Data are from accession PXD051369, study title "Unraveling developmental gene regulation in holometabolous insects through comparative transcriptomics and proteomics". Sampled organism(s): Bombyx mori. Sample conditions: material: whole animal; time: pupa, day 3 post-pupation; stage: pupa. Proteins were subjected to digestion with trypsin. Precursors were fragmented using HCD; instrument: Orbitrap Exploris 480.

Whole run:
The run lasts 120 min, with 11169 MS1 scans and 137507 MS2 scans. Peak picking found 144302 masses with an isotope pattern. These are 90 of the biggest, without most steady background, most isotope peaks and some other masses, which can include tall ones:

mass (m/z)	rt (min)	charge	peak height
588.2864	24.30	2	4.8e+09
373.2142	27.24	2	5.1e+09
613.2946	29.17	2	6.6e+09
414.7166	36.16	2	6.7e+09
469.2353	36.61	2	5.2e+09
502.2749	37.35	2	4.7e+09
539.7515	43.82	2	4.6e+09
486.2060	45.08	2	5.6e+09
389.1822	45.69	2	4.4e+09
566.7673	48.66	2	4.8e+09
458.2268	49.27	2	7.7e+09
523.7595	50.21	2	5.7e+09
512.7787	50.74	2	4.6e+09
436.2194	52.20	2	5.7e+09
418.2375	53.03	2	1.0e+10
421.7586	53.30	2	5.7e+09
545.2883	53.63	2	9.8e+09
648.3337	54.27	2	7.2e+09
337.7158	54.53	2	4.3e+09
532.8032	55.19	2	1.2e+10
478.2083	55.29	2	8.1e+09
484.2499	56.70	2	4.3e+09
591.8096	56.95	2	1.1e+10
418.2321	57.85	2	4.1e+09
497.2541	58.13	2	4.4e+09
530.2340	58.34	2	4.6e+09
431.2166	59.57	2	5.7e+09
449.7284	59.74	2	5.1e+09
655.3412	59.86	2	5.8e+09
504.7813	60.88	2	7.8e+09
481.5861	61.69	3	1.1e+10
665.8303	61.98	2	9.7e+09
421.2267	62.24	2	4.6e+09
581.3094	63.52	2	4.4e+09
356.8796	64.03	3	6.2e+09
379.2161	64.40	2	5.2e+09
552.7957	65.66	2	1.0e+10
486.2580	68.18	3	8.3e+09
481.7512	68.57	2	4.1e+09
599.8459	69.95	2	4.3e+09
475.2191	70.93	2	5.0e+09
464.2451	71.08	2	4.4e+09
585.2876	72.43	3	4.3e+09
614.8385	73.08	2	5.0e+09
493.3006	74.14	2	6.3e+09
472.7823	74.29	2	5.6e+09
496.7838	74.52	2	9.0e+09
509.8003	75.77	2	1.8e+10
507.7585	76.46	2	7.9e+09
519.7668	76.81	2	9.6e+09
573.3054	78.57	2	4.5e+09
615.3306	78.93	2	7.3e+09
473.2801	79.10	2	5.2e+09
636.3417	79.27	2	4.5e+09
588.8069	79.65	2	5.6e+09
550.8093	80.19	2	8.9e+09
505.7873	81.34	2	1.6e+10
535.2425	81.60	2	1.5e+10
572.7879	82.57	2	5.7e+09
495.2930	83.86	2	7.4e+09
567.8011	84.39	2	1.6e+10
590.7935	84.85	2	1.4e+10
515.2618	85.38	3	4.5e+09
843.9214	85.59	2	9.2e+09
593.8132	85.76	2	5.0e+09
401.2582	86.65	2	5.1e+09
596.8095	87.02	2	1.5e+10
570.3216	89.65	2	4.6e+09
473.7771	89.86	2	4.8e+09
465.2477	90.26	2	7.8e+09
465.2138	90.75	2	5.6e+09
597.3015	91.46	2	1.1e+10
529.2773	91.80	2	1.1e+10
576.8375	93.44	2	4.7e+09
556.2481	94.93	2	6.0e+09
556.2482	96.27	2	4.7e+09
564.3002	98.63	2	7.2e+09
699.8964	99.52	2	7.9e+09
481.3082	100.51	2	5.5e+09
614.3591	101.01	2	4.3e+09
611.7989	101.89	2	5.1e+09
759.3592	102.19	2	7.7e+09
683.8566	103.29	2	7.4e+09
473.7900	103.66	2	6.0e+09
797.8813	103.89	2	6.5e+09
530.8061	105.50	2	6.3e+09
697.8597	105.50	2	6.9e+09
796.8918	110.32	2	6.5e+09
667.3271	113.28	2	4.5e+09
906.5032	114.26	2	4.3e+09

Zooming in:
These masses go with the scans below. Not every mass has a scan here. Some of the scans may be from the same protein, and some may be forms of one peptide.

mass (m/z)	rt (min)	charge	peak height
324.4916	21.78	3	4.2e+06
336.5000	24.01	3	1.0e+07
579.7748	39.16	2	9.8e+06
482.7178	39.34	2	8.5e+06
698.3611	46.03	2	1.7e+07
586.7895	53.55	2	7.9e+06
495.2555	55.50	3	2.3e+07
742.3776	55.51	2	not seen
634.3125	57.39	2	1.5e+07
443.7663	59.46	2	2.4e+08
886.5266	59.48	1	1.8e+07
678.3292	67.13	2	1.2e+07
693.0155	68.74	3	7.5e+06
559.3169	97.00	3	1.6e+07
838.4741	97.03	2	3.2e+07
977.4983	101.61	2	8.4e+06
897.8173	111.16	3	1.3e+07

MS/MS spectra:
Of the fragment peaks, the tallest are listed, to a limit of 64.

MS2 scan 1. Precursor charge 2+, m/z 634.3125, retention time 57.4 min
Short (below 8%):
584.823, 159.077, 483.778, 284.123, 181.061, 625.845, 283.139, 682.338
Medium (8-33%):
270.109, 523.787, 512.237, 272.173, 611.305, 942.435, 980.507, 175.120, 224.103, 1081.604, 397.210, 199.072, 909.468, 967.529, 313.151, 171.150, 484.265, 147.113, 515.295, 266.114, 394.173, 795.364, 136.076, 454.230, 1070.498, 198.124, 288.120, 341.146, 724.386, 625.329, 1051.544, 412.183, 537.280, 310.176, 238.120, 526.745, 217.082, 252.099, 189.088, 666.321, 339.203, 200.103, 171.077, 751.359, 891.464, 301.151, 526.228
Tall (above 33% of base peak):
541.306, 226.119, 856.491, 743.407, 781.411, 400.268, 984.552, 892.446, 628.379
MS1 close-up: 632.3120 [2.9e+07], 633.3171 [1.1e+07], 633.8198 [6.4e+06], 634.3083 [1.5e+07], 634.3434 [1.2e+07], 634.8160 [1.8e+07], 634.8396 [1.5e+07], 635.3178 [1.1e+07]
Top candidate: ESAAQGLVDSYK (confidence 99%)
From: Alcohol dehydrogenase (A0A8R2LXB5)
Ion assignments: Y immonium = 136.08 | y1+ = 147.11 | a2+ = 189.09 | b2-H2O+ = 199.07 | b2+ = 217.08 | b3-H2O+ = 270.11 | b3+ = 288.12 | y2+ = 310.18 | b4-H2O+ = 341.15 | y3+ = 397.21 | y4+ = 512.24 | b6-H2O+ = 526.23 | y5+ = 611.31 | y6+ = 724.39 | y7+ = 781.41 | y8-H2O+ = 891.46 | y8-NH3+ = 892.45 | y8+ = 909.47 | y9+ = 980.51 | y10+ = 1051.54
Further peaks fit a co-eluting peptide: VVQFEEAYQR, charge 2, m/z 634.82; its peaks: y1+ = 175.12 | y4+ = 537.28 | y5+ = 666.32 | y6+ = 795.36 | y7+ = 942.44 | y8+ = 1070.50

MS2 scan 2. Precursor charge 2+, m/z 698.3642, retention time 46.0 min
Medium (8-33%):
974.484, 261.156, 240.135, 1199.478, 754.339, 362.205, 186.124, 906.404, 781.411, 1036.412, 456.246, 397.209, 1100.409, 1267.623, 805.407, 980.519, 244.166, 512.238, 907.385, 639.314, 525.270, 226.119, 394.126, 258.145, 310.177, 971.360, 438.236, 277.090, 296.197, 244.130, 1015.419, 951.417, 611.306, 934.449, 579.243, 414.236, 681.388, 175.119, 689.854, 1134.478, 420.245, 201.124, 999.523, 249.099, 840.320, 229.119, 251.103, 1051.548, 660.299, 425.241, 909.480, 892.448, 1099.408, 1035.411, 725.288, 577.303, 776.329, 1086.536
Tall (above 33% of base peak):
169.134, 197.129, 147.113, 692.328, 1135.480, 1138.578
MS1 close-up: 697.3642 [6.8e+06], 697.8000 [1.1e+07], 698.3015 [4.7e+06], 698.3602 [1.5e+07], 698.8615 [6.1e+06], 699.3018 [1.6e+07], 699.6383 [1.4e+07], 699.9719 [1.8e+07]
Compared with scan 1, this peptide measures about 128.10 Da heavier. Recurring here: that scan's y2+, y3+, y4+, y5+, y7+, y8+, y9+ and y10+.
Top candidate: KESAAQGLVDSYK (confidence 90%)
From: Alcohol dehydrogenase (A0A8R2LXB5)
Ion assignments: y1+ = 147.11 | b2-H2O+ = 240.14 | b2+ = 258.15 | y2+ = 310.18 | y3+ = 397.21 | y4+ = 512.24 | y5+ = 611.31 | prec-NH3++ = 689.85 | y7+ = 781.41 | y8-NH3+ = 892.45 | y8+ = 909.48 | y9+ = 980.52 | b10+ = 999.52 | y10+ = 1051.55 | b11+ = 1086.54 | y11+ = 1138.58 | y12+ = 1267.62
Further peaks fit a co-eluting peptide: IGKDYDIEM[Oxidation]NM[Oxidation]DNYTNK, charge 3, m/z 699.31; its peaks: y2+ = 261.16 | y3+ = 362.21 | b4+ = 414.24 | y4+ = 525.27 | b5+ = 577.30 | y5+ = 639.31 | b6+ = 692.33 | y6+ = 754.34 | b7+ = 805.41 | b8+ = 934.45 | y8+ = 1015.42

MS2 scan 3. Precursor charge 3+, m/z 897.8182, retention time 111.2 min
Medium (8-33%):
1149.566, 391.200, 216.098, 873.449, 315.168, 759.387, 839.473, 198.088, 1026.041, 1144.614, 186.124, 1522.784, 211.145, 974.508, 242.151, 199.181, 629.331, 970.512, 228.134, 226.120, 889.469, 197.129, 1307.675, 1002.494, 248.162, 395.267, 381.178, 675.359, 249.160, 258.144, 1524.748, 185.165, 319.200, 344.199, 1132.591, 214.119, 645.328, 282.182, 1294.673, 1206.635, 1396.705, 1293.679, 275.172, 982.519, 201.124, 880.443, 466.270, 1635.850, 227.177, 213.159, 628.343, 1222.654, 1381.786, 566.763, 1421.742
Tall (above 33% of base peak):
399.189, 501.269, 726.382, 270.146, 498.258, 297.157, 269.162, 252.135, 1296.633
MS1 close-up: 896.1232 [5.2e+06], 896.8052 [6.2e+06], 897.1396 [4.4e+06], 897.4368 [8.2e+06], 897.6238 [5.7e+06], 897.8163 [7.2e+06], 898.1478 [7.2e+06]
Top candidate: GGTVINVSSVAALTQSHVMPIYFATK (confidence 90%)
From: Alcohol dehydrogenase (A0A8R2LXB5)
Ion assignments: b3-H2O+ = 198.09 | b3+ = 216.10 | internal-VAA = 242.15 | y2+ = 248.16 | internal-GTV = 258.14 | b4-H2O+ = 297.16 | b4+ = 315.17 | y3+ = 319.20 | y4+ = 466.27 | y5+ = 629.33 | y7+ = 839.47 | y16++ = 889.47 | y8+ = 970.51 | y18++ = 982.52 | y19++ = 1026.04 | y21++ = 1132.59 | y10+ = 1206.64 | b24++ = 1222.65 | y11+ = 1293.68 | y11+ isotope = 1294.67 | y12+ = 1421.74 | y13+ = 1522.78 | y14+ = 1635.85

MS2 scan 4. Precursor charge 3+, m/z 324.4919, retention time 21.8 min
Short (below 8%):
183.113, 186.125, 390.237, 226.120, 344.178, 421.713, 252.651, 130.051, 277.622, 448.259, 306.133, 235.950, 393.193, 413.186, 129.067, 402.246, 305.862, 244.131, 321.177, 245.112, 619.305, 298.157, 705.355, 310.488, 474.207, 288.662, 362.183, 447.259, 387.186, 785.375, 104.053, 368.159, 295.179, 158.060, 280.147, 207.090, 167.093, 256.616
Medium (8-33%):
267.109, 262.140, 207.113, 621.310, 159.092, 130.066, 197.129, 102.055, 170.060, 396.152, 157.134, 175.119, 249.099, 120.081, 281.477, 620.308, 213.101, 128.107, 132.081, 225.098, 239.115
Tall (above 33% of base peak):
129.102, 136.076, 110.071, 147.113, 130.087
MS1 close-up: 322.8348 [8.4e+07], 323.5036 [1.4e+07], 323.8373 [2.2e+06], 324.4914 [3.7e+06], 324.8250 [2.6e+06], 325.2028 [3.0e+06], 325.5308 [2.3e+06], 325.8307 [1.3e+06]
Top candidate: [Acetyl]-SHEWKDK (confidence 99%)
From: Alcohol dehydrogenase (A0A8R2LXB5)
Ion assignments: a1+ = 102.06 | H immonium = 110.07 | y1-H2O+ = 129.10 | b1+ = 130.05 | y1-NH3+ = 130.09 | y1+ = 147.11 | W immonium = 159.09 | a2+ = 239.12 | y2-H2O+ = 244.13 | y2-NH3+ = 245.11 | b2-H2O+ = 249.10 | y2+ = 262.14 | b2+ = 267.11 | y4-NH3++ = 280.15 | y6+++ = 281.48 | y4++ = 288.66 | y5-H2O++ = 344.18 | a3+ = 368.16 | y3+ = 390.24 | b3+ = 396.15 | b6++ = 413.19 | y6++ = 421.71 | y5+ = 705.36

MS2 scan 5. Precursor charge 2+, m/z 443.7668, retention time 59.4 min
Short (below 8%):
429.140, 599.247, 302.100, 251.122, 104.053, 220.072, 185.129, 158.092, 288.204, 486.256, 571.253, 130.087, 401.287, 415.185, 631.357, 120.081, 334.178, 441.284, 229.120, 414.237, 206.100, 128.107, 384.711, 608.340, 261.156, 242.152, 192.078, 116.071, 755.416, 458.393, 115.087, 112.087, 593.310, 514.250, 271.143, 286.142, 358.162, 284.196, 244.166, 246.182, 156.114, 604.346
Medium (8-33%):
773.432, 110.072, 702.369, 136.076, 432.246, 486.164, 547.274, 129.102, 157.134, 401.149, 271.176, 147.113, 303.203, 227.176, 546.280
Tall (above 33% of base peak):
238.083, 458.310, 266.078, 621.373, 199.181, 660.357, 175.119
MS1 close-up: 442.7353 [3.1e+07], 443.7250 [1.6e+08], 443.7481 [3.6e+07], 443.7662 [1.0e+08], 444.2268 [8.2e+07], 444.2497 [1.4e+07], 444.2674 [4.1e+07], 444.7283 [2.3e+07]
Top candidate: ILLDEGVK (confidence 98%)
From: Alcohol dehydrogenase (A0A8R2LXB5)
Ion assignments: y1-H2O+ = 129.10 | y1-NH3+ = 130.09 | y1+ = 147.11 | a2+ = 199.18 | b2+ = 227.18 | y2+ = 246.18 | internal-EGV = 286.14 | internal-DEG = 302.10 | y3+ = 303.20 | internal-LDE = 358.16 | y4-H2O+ = 414.24 | internal-LDEG = 415.19 | y4+ = 432.25 | y5+ = 547.27 | y6+ = 660.36

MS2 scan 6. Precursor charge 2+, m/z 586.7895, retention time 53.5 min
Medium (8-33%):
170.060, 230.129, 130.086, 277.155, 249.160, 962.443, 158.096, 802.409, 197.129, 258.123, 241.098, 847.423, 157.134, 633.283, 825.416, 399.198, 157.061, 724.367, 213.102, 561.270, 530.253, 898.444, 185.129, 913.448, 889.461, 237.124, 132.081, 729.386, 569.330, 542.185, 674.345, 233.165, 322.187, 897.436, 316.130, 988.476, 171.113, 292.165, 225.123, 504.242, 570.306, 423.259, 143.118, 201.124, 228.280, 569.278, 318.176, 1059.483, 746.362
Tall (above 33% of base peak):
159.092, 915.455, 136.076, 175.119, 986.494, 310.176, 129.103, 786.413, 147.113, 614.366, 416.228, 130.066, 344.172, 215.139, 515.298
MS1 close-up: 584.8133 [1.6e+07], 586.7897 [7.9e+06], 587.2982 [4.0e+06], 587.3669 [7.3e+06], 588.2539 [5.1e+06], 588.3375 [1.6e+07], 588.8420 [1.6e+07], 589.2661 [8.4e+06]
Top candidate: WAEGDVVGPSR (confidence 99%)
From: Serine/arginine repetitive matrix protein 1 (A0A8R1WMK9)
Ion assignments: W immonium = 159.09 | y1+ = 175.12 | a2+ = 230.13 | b2+ = 258.12 | y4-NH3+ = 399.20 | y4+ = 416.23 | y5+ = 515.30 | y6+ = 614.37 | y7+ = 729.39 | y8+ = 786.41 | y9-H2O+ = 897.44 | y9-NH3+ = 898.44 | y9+ = 915.46 | y10+ = 986.49

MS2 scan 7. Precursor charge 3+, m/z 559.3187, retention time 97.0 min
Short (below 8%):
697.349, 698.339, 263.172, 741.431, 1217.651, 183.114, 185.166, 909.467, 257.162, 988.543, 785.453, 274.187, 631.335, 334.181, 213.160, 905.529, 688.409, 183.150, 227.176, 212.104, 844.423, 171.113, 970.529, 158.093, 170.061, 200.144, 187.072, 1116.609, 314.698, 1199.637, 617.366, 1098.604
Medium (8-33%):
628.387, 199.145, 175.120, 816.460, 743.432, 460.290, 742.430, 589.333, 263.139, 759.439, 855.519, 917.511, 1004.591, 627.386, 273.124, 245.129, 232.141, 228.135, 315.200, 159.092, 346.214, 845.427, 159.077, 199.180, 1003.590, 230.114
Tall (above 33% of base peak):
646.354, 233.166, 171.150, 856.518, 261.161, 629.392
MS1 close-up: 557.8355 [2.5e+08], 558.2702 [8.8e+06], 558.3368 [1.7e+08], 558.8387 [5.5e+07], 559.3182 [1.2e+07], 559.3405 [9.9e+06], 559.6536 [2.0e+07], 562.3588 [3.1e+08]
Top candidate: VVFITGAATGIGESVVR (confidence 99%)
From: Alcohol dehydrogenase (A0A8R2LXB5)
Ion assignments: y1-NH3+ = 158.09 | internal-TG = 159.08 | internal-GI = 171.11 | a2+ = 171.15 | y1+ = 175.12 | internal-GE = 187.07 | b2+ = 199.15 | internal-TGA-H2O = 212.10 | internal-GIG = 228.14 | internal-TGA = 230.11 | internal-FI-CO = 233.17 | y2-NH3+ = 257.16 | internal-FI = 261.16 | y2+ = 274.19 | b3+ = 346.21 | y4+ = 460.29 | y5+ = 589.33 | b6+ = 617.37 | y6+ = 646.35 | b7+ = 688.41 | b8-H2O+ = 741.43 | b8+ = 759.44 | y8+ = 816.46 | b10+ = 917.51 | y10-H2O+ = 970.53 | y10+ = 988.54 | y12-H2O+ = 1098.60 | y12+ = 1116.61 | y13-H2O+ = 1199.64 | y13+ = 1217.65

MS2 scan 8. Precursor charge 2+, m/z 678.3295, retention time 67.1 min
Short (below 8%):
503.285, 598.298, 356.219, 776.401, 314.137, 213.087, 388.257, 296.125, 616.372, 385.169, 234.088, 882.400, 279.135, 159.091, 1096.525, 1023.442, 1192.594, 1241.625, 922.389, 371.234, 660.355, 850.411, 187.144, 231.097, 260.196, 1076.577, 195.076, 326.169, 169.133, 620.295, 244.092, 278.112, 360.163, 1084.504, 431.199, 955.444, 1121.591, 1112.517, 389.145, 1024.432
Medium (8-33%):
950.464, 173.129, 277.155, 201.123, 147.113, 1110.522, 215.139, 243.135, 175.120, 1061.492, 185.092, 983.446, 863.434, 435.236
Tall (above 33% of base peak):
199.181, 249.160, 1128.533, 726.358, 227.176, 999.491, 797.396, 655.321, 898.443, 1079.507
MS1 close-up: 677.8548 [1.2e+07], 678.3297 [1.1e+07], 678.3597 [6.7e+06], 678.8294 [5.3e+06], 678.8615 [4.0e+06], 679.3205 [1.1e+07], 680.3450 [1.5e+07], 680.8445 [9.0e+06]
Top candidate: YLESSC[Carbamidomethyl]LDQLK (confidence 99%)
From: Alcohol dehydrogenase (A0A8R2LXB5)
Ion assignments: y1+ = 147.11 | a2+ = 249.16 | y2+ = 260.20 | b2+ = 277.16 | y3-NH3+ = 371.23 | y3+ = 388.26 | y4+ = 503.29 | y5+ = 616.37 | y6+ = 776.40 | y7+ = 863.43 | y8+ = 950.46 | y9-H2O+ = 1061.49 | y9+ = 1079.51 | y10+ = 1192.59
Further peaks fit a co-eluting peptide: LIETTAAGYRYP, charge 2, m/z 677.85; its peaks: b2+ = 227.18 | y2+ = 279.14 | b3+ = 356.22 | y3+ = 435.24 | y4+ = 598.30 | y5+ = 655.32 | y6+ = 726.36 | y7+ = 797.40 | y8+ = 898.44 | y9+ = 999.49 | b10+ = 1076.58 | y10+ = 1128.53 | y11+ = 1241.63

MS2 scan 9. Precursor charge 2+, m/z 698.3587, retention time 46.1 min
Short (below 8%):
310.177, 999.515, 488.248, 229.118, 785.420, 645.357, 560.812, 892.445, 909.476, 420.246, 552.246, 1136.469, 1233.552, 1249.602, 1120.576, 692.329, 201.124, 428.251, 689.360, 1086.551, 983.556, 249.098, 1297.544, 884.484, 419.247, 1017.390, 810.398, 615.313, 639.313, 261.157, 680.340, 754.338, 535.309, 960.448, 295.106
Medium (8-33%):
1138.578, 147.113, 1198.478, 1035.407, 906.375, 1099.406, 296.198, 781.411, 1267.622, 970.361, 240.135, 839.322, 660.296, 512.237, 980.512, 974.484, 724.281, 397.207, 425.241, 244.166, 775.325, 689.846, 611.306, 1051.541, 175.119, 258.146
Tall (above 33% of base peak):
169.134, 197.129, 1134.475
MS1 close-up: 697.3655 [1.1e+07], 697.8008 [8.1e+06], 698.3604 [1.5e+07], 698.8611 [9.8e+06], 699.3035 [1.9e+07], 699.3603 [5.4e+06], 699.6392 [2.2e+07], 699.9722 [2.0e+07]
The same precursor as scan 2 and at about the same time. Recurring here: scan 2's y4+, y5+, y7+, y8+, y9+, y10+, y11+ and y12+.
Top candidate: KESAAQGLVDSYK (confidence 99%)
From: Alcohol dehydrogenase (A0A8R2LXB5)
Ion assignments: y1+ = 147.11 | b2-H2O+ = 240.14 | b2+ = 258.15 | y2+ = 310.18 | y3+ = 397.21 | y4+ = 512.24 | y5+ = 611.31 | b6+ = 615.31 | prec-H2O++ = 689.36 | prec-NH3++ = 689.85 | y7+ = 781.41 | b8+ = 785.42 | b9+ = 884.48 | y8-NH3+ = 892.45 | y8+ = 909.48 | y9+ = 980.51 | b10+ = 999.52 | y10+ = 1051.54 | b11+ = 1086.55 | y11-H2O+ = 1120.58 | y11+ = 1138.58 | b12+ = 1249.60 | y12+ = 1267.62

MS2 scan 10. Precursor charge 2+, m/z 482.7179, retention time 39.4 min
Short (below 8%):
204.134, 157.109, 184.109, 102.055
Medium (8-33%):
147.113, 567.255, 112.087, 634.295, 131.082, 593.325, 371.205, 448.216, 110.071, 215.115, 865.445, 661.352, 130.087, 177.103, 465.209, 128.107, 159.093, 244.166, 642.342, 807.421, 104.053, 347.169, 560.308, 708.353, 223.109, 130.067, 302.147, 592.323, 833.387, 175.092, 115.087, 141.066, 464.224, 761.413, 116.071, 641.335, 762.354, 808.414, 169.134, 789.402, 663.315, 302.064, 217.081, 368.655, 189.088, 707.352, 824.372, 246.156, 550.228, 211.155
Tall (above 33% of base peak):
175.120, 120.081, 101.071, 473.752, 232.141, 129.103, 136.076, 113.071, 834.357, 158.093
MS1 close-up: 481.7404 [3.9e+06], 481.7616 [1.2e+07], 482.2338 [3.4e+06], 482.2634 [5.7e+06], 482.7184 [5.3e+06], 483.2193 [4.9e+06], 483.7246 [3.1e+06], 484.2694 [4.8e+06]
Top candidate: MAQWSADR (confidence 99%)
From: Serine/arginine repetitive matrix protein 1 (A0A8R1WMK9)
Ion assignments: Q immonium = 101.07 | M immonium = 104.05 | R-NH3 immonium = 112.09 | y1-H2O+ = 157.11 | y1-NH3+ = 158.09 | W immonium = 159.09 | a2+ = 175.09 | y1+ = 175.12 | y4+ = 448.22 | y5+ = 634.30 | y6+ = 762.35 | y7+ = 833.39
Further peaks fit a co-eluting peptide: RVDVGNFR, charge 2, m/z 481.76; its peaks: b3+ = 371.21 | y5+ = 592.32 | b6+ = 641.34 | y6+ = 707.35

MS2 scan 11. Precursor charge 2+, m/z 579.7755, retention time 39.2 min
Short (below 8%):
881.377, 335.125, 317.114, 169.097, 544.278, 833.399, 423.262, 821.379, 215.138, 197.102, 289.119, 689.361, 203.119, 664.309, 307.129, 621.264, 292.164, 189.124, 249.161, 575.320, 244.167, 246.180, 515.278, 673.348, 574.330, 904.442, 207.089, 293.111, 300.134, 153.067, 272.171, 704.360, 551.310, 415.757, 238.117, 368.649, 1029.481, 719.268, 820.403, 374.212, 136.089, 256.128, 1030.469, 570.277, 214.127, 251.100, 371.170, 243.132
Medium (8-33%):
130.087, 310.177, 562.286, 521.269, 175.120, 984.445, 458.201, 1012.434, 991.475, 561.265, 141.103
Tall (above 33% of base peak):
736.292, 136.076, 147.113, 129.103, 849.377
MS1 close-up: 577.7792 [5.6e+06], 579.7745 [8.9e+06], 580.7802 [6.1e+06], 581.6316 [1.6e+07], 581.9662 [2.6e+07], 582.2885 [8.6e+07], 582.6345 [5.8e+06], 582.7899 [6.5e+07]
Top candidate: GREDYDIYK (confidence 99%)
From: NTR domain-containing protein (A0A8R2C929)
Ion assignments: y1-H2O+ = 129.10 | y1-NH3+ = 130.09 | Y immonium = 136.08 | y1+ = 147.11 | b2-NH3+ = 197.10 | b2+ = 214.13 | y2-H2O+ = 292.16 | y2+ = 310.18 | b6++ = 368.65 | y3+ = 423.26 | b4+ = 458.20 | b5+ = 621.26 | b6-NH3+ = 719.27 | b6+ = 736.29 | a7+ = 821.38 | b7+ = 849.38 | a8+ = 984.45 | b8+ = 1012.43

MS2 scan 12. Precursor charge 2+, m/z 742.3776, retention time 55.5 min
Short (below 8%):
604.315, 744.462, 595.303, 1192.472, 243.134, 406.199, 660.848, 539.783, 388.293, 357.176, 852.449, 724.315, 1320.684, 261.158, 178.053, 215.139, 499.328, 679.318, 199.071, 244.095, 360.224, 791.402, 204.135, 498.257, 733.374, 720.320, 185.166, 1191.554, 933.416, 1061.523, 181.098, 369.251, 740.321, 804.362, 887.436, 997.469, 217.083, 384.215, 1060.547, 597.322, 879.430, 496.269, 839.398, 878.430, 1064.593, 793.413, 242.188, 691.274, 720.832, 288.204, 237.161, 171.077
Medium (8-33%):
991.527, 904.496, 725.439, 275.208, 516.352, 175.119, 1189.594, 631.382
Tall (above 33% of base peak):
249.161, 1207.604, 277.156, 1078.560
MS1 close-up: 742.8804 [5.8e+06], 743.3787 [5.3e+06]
Relative to scan 8, the neutral mass is about 128.10 Da heavier. Recurring here: scan 8's b2+. Moved by the same mass: scan 8's y1+ to 275.21 (y2+ here), y2+ to 388.29 (y3+ here), y3+ to 516.35 (y4+ here), y4+ to 631.38 (y5+ here), y5+ to 744.46 (y6+ here).
Top candidate: YLESSC[Carbamidomethyl]LDQLKK (confidence 99%)
From: Alcohol dehydrogenase (A0A8R2LXB5)
Ion assignments: internal-ES-H2O = 199.07 | internal-LE-CO = 215.14 | internal-ES = 217.08 | internal-LK = 242.19 | internal-LE = 243.13 | internal-DQ = 244.10 | a2+ = 249.16 | y2+ = 275.21 | b2+ = 277.16 | internal-LDQ = 357.18 | y3+ = 388.29 | b3+ = 406.20 | y8++ = 496.27 | y4-NH3+ = 499.33 | y4+ = 516.35 | y9++ = 539.78 | y10-H2O++ = 595.30 | y5+ = 631.38 | y11++ = 660.85 | prec-H2O++ = 733.37 | y6+ = 744.46 | y7+ = 904.50 | y8+ = 991.53 | y9-H2O+ = 1060.55 | y9+ = 1078.56 | y10-H2O+ = 1189.59 | y10+ = 1207.60 | y11+ = 1320.68

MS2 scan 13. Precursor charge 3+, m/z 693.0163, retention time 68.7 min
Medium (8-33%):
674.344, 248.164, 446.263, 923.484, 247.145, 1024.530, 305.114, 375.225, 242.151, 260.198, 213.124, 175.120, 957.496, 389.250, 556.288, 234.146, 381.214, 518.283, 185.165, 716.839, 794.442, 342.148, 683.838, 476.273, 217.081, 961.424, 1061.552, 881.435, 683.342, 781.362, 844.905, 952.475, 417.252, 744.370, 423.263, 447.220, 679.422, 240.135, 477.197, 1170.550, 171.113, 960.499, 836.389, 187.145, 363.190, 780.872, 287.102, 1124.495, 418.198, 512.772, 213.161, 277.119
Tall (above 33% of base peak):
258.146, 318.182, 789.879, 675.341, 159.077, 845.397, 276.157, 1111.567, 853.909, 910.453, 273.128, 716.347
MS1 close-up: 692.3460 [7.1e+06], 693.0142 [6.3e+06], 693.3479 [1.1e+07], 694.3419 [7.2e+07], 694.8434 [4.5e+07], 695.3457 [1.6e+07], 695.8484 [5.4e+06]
Top candidate: SAVLQFSNC[Carbamidomethyl]IGRPEHFSK (confidence 99%)
From: Alcohol dehydrogenase (A0A8R2LXB5)
Ion assignments: b2+ = 159.08 | y2+ = 234.15 | b3-H2O+ = 240.14 | b3+ = 258.15 | y3+ = 381.21 | y12++ = 716.35 | y6+ = 744.37 | y13-H2O++ = 780.87 | y13-NH3++ = 781.36 | y13++ = 789.88 | y14-H2O++ = 844.91 | y14-NH3++ = 845.40 | y14++ = 853.91 | y15++ = 910.45 | y8+ = 957.50

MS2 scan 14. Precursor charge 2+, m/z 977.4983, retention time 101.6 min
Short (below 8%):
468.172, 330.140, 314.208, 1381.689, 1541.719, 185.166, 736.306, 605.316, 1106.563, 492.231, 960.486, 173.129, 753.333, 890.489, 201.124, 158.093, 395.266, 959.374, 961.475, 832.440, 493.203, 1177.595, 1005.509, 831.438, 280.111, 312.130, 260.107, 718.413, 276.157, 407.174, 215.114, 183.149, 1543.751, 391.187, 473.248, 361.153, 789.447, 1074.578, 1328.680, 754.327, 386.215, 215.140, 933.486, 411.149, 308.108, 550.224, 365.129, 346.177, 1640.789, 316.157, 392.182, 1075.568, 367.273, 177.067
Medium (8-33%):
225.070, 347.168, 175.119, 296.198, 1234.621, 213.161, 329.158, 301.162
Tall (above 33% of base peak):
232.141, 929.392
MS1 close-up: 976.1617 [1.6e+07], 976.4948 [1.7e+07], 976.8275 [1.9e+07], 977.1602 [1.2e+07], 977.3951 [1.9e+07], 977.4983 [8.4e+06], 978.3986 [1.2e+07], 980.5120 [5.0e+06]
Top candidate: VLTVC[Carbamidomethyl]FGATDTALLTDEK (confidence 99%)
From: Alcohol dehydrogenase (A0A8R2LXB5)
Ion assignments: a2+ = 185.17 | b2+ = 213.16 | y2+ = 276.16 | b3-H2O+ = 296.20 | b3+ = 314.21 | internal-TVC[Carbamidomethyl] = 361.15 | internal-C[Carbamidomethyl]FG = 365.13 | y3+ = 391.19 | b4-H2O+ = 395.27 | internal-VC[Carbamidomethyl]F = 407.17 | y4+ = 492.23 | y5+ = 605.32 | y8+ = 890.49 | y9+ = 1005.51 | y10+ = 1106.56 | y11+ = 1177.60 | y12+ = 1234.62 | y13+ = 1381.69 | y14+ = 1541.72 | y15+ = 1640.79

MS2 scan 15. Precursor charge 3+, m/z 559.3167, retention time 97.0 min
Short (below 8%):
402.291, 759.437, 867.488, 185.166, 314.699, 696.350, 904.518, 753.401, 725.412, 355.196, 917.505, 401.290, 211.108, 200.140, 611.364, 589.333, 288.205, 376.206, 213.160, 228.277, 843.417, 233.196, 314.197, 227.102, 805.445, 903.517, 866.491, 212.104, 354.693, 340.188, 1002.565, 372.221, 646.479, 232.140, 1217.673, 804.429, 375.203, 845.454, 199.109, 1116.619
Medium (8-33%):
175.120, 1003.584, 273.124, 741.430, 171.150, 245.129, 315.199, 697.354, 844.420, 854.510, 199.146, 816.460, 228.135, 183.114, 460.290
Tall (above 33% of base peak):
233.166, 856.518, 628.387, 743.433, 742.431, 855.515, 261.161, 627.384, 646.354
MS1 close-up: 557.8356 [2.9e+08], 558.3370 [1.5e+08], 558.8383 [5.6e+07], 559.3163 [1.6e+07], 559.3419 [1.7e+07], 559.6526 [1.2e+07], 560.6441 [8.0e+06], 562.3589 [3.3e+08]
Same precursor as scan 7 and at about the same time. The peaks in common include scan 7's b2+, b8+, b10+, y1+, y4+, y5+, y6+ and y8+.
Top candidate: VVFITGAATGIGESVVR (confidence 99%)
From: Alcohol dehydrogenase (A0A8R2LXB5)
Ion assignments: a2+ = 171.15 | y1+ = 175.12 | b2+ = 199.15 | y4+ = 460.29 | y5+ = 589.33 | y6+ = 646.35 | b8-H2O+ = 741.43 | b8+ = 759.44 | y8+ = 816.46 | b10+ = 917.51

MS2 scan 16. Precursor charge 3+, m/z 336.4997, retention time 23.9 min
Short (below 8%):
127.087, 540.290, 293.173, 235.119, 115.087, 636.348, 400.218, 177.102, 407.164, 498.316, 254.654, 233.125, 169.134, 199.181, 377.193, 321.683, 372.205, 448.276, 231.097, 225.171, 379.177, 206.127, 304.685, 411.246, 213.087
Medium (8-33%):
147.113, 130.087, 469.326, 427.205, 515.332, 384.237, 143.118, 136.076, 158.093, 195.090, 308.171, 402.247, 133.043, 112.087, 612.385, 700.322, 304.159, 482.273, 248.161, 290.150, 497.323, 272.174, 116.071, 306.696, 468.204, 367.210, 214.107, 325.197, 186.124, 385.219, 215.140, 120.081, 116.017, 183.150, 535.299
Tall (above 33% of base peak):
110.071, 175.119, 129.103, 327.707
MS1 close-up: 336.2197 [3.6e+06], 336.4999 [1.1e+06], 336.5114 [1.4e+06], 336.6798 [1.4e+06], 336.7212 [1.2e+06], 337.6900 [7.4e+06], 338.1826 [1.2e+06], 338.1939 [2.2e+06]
Top candidate: HGIC[Carbamidomethyl]LHDR (confidence 99%)
From: NTR domain-containing protein (A0A8R2C929)
Ion assignments: H immonium = 110.07 | R-NH3 immonium = 112.09 | C(cam) immonium = 133.04 | y1-NH3+ = 158.09 | y1+ = 175.12 | b2+ = 195.09 | y3++ = 214.11 | y2+ = 290.15 | b3+ = 308.17 | y3+ = 427.21 | b4+ = 468.20 | y4+ = 540.29 | y5+ = 700.32

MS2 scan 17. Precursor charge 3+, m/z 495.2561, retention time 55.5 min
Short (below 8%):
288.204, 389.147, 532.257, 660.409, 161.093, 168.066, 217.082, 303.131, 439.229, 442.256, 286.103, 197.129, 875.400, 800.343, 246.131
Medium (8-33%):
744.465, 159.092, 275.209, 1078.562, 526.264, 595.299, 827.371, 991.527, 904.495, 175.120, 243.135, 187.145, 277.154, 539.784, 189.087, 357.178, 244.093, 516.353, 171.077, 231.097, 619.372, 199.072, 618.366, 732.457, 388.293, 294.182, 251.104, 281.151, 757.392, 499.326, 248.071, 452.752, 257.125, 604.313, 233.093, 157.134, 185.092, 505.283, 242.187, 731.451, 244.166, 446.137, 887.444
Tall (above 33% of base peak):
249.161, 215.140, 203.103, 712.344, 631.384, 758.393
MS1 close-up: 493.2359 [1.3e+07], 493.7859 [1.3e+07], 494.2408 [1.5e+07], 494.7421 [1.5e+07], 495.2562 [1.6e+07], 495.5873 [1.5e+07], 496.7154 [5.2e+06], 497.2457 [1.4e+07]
The same neutral mass as scan 12, in a different charge state and at about the same time. Recurring here: that scan's y3+, y4+, y5+, y6+, y7+, y8+, y9+ and y9++.
Top candidate: YLESSC[Carbamidomethyl]LDQLKK (confidence 99%)
From: Alcohol dehydrogenase (A0A8R2LXB5)
Ion assignments: a2+ = 249.16 | y2+ = 275.21 | b2+ = 277.15 | internal-LDQ = 357.18 | y3+ = 388.29 | y7++ = 452.75 | y4-NH3+ = 499.33 | y4+ = 516.35 | y9++ = 539.78 | y10-H2O++ = 595.30 | y5+ = 631.38 | y6+ = 744.47 | y7+ = 904.50 | y8+ = 991.53 | y9+ = 1078.56
Further peaks fit a co-eluting peptide: YDWSYTR, charge 2, m/z 495.72; its peaks: y1+ = 175.12 | y3+ = 439.23 | y4+ = 526.26 | y5+ = 712.34 | y6+ = 827.37

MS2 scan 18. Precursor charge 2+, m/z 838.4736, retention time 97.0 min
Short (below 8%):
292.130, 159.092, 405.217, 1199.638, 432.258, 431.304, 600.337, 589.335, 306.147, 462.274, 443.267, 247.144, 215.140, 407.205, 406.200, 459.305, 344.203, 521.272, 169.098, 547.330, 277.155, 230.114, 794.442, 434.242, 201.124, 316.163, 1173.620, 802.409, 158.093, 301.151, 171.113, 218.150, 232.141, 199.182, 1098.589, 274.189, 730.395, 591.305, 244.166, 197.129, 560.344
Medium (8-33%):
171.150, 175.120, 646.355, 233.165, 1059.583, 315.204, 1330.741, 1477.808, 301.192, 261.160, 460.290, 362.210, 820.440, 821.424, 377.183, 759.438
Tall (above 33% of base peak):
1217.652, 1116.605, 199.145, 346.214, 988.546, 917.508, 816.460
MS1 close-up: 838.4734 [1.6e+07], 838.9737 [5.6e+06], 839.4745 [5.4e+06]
The same neutral mass as scan 7, in a different charge state and at about the same time. Recurring here: scan 7's y2+, y4+, y5+, y6+, y8+, y10+, y12+ and y13+.
Top candidate: VVFITGAATGIGESVVR (confidence 99%)
From: Alcohol dehydrogenase (A0A8R2LXB5)
Ion assignments: y1-NH3+ = 158.09 | internal-GI = 171.11 | a2+ = 171.15 | y1+ = 175.12 | internal-IT-H2O = 197.13 | b2+ = 199.15 | internal-IT = 215.14 | internal-TGA = 230.11 | internal-FI-CO = 233.17 | internal-VF = 247.14 | internal-FI = 261.16 | y2+ = 274.19 | internal-TGAA = 301.15 | b3+ = 346.21 | internal-FIT = 362.21 | y4-NH3+ = 443.27 | y4+ = 460.29 | b5+ = 560.34 | y5+ = 589.34 | y6+ = 646.36 | y15-H2O++ = 730.40 | b8+ = 759.44 | y8+ = 816.46 | b10+ = 917.51 | y10+ = 988.55 | y11+ = 1059.58 | y12-H2O+ = 1098.59 | y12+ = 1116.61 | y13-H2O+ = 1199.64 | y13+ = 1217.65 | y14+ = 1330.74 | y15+ = 1477.81

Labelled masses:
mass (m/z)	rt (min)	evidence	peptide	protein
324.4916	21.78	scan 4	[Acetyl]-SHEWKDK	Alcohol dehydrogenase (A0A8R2LXB5)
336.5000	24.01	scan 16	HGIC[Carbamidomethyl]LHDR	NTR domain-containing protein (A0A8R2C929)
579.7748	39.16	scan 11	GREDYDIYK	NTR domain-containing protein (A0A8R2C929)
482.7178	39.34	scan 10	MAQWSADR	Serine/arginine repetitive matrix protein 1 (A0A8R1WMK9)
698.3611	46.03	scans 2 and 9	KESAAQGLVDSYK	Alcohol dehydrogenase (A0A8R2LXB5)
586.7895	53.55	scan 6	WAEGDVVGPSR	Serine/arginine repetitive matrix protein 1 (A0A8R1WMK9)
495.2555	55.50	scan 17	YLESSC[Carbamidomethyl]LDQLKK	Alcohol dehydrogenase (A0A8R2LXB5)
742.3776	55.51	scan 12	YLESSC[Carbamidomethyl]LDQLKK	Alcohol dehydrogenase (A0A8R2LXB5)
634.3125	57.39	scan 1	ESAAQGLVDSYK	Alcohol dehydrogenase (A0A8R2LXB5)
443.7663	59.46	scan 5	ILLDEGVK	Alcohol dehydrogenase (A0A8R2LXB5)
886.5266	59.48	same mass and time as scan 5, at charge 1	ILLDEGVK	Alcohol dehydrogenase (A0A8R2LXB5)
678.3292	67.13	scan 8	YLESSC[Carbamidomethyl]LDQLK	Alcohol dehydrogenase (A0A8R2LXB5)
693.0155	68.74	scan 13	SAVLQFSNC[Carbamidomethyl]IGRPEHFSK	Alcohol dehydrogenase (A0A8R2LXB5)
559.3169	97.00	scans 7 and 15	VVFITGAATGIGESVVR	Alcohol dehydrogenase (A0A8R2LXB5)
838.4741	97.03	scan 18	VVFITGAATGIGESVVR	Alcohol dehydrogenase (A0A8R2LXB5)
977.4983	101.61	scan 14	VLTVC[Carbamidomethyl]FGATDTALLTDEK	Alcohol dehydrogenase (A0A8R2LXB5)
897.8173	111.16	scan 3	GGTVINVSSVAALTQSHVMPIYFATK	Alcohol dehydrogenase (A0A8R2LXB5)

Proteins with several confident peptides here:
- Scans 1, 2, 3, 4, 5, 7, 8, 9, 12, 13, 14, 15, 17 and 18: 10 peptides of Alcohol dehydrogenase (A0A8R2LXB5). These scans cover residues 2-33, 134-177, 182-199, 206-217 and 224-236 of its 273 residues.
- Scans 6 and 10: 2 peptides of Serine/arginine repetitive matrix protein 1 (A0A8R1WMK9). These scans cover residues 310-317 and 423-433 of its 446 residues.
- Scans 11 and 16: 2 peptides of NTR domain-containing protein (A0A8R2C929). These scans cover residues 49-57 and 167-174 of its 202 residues.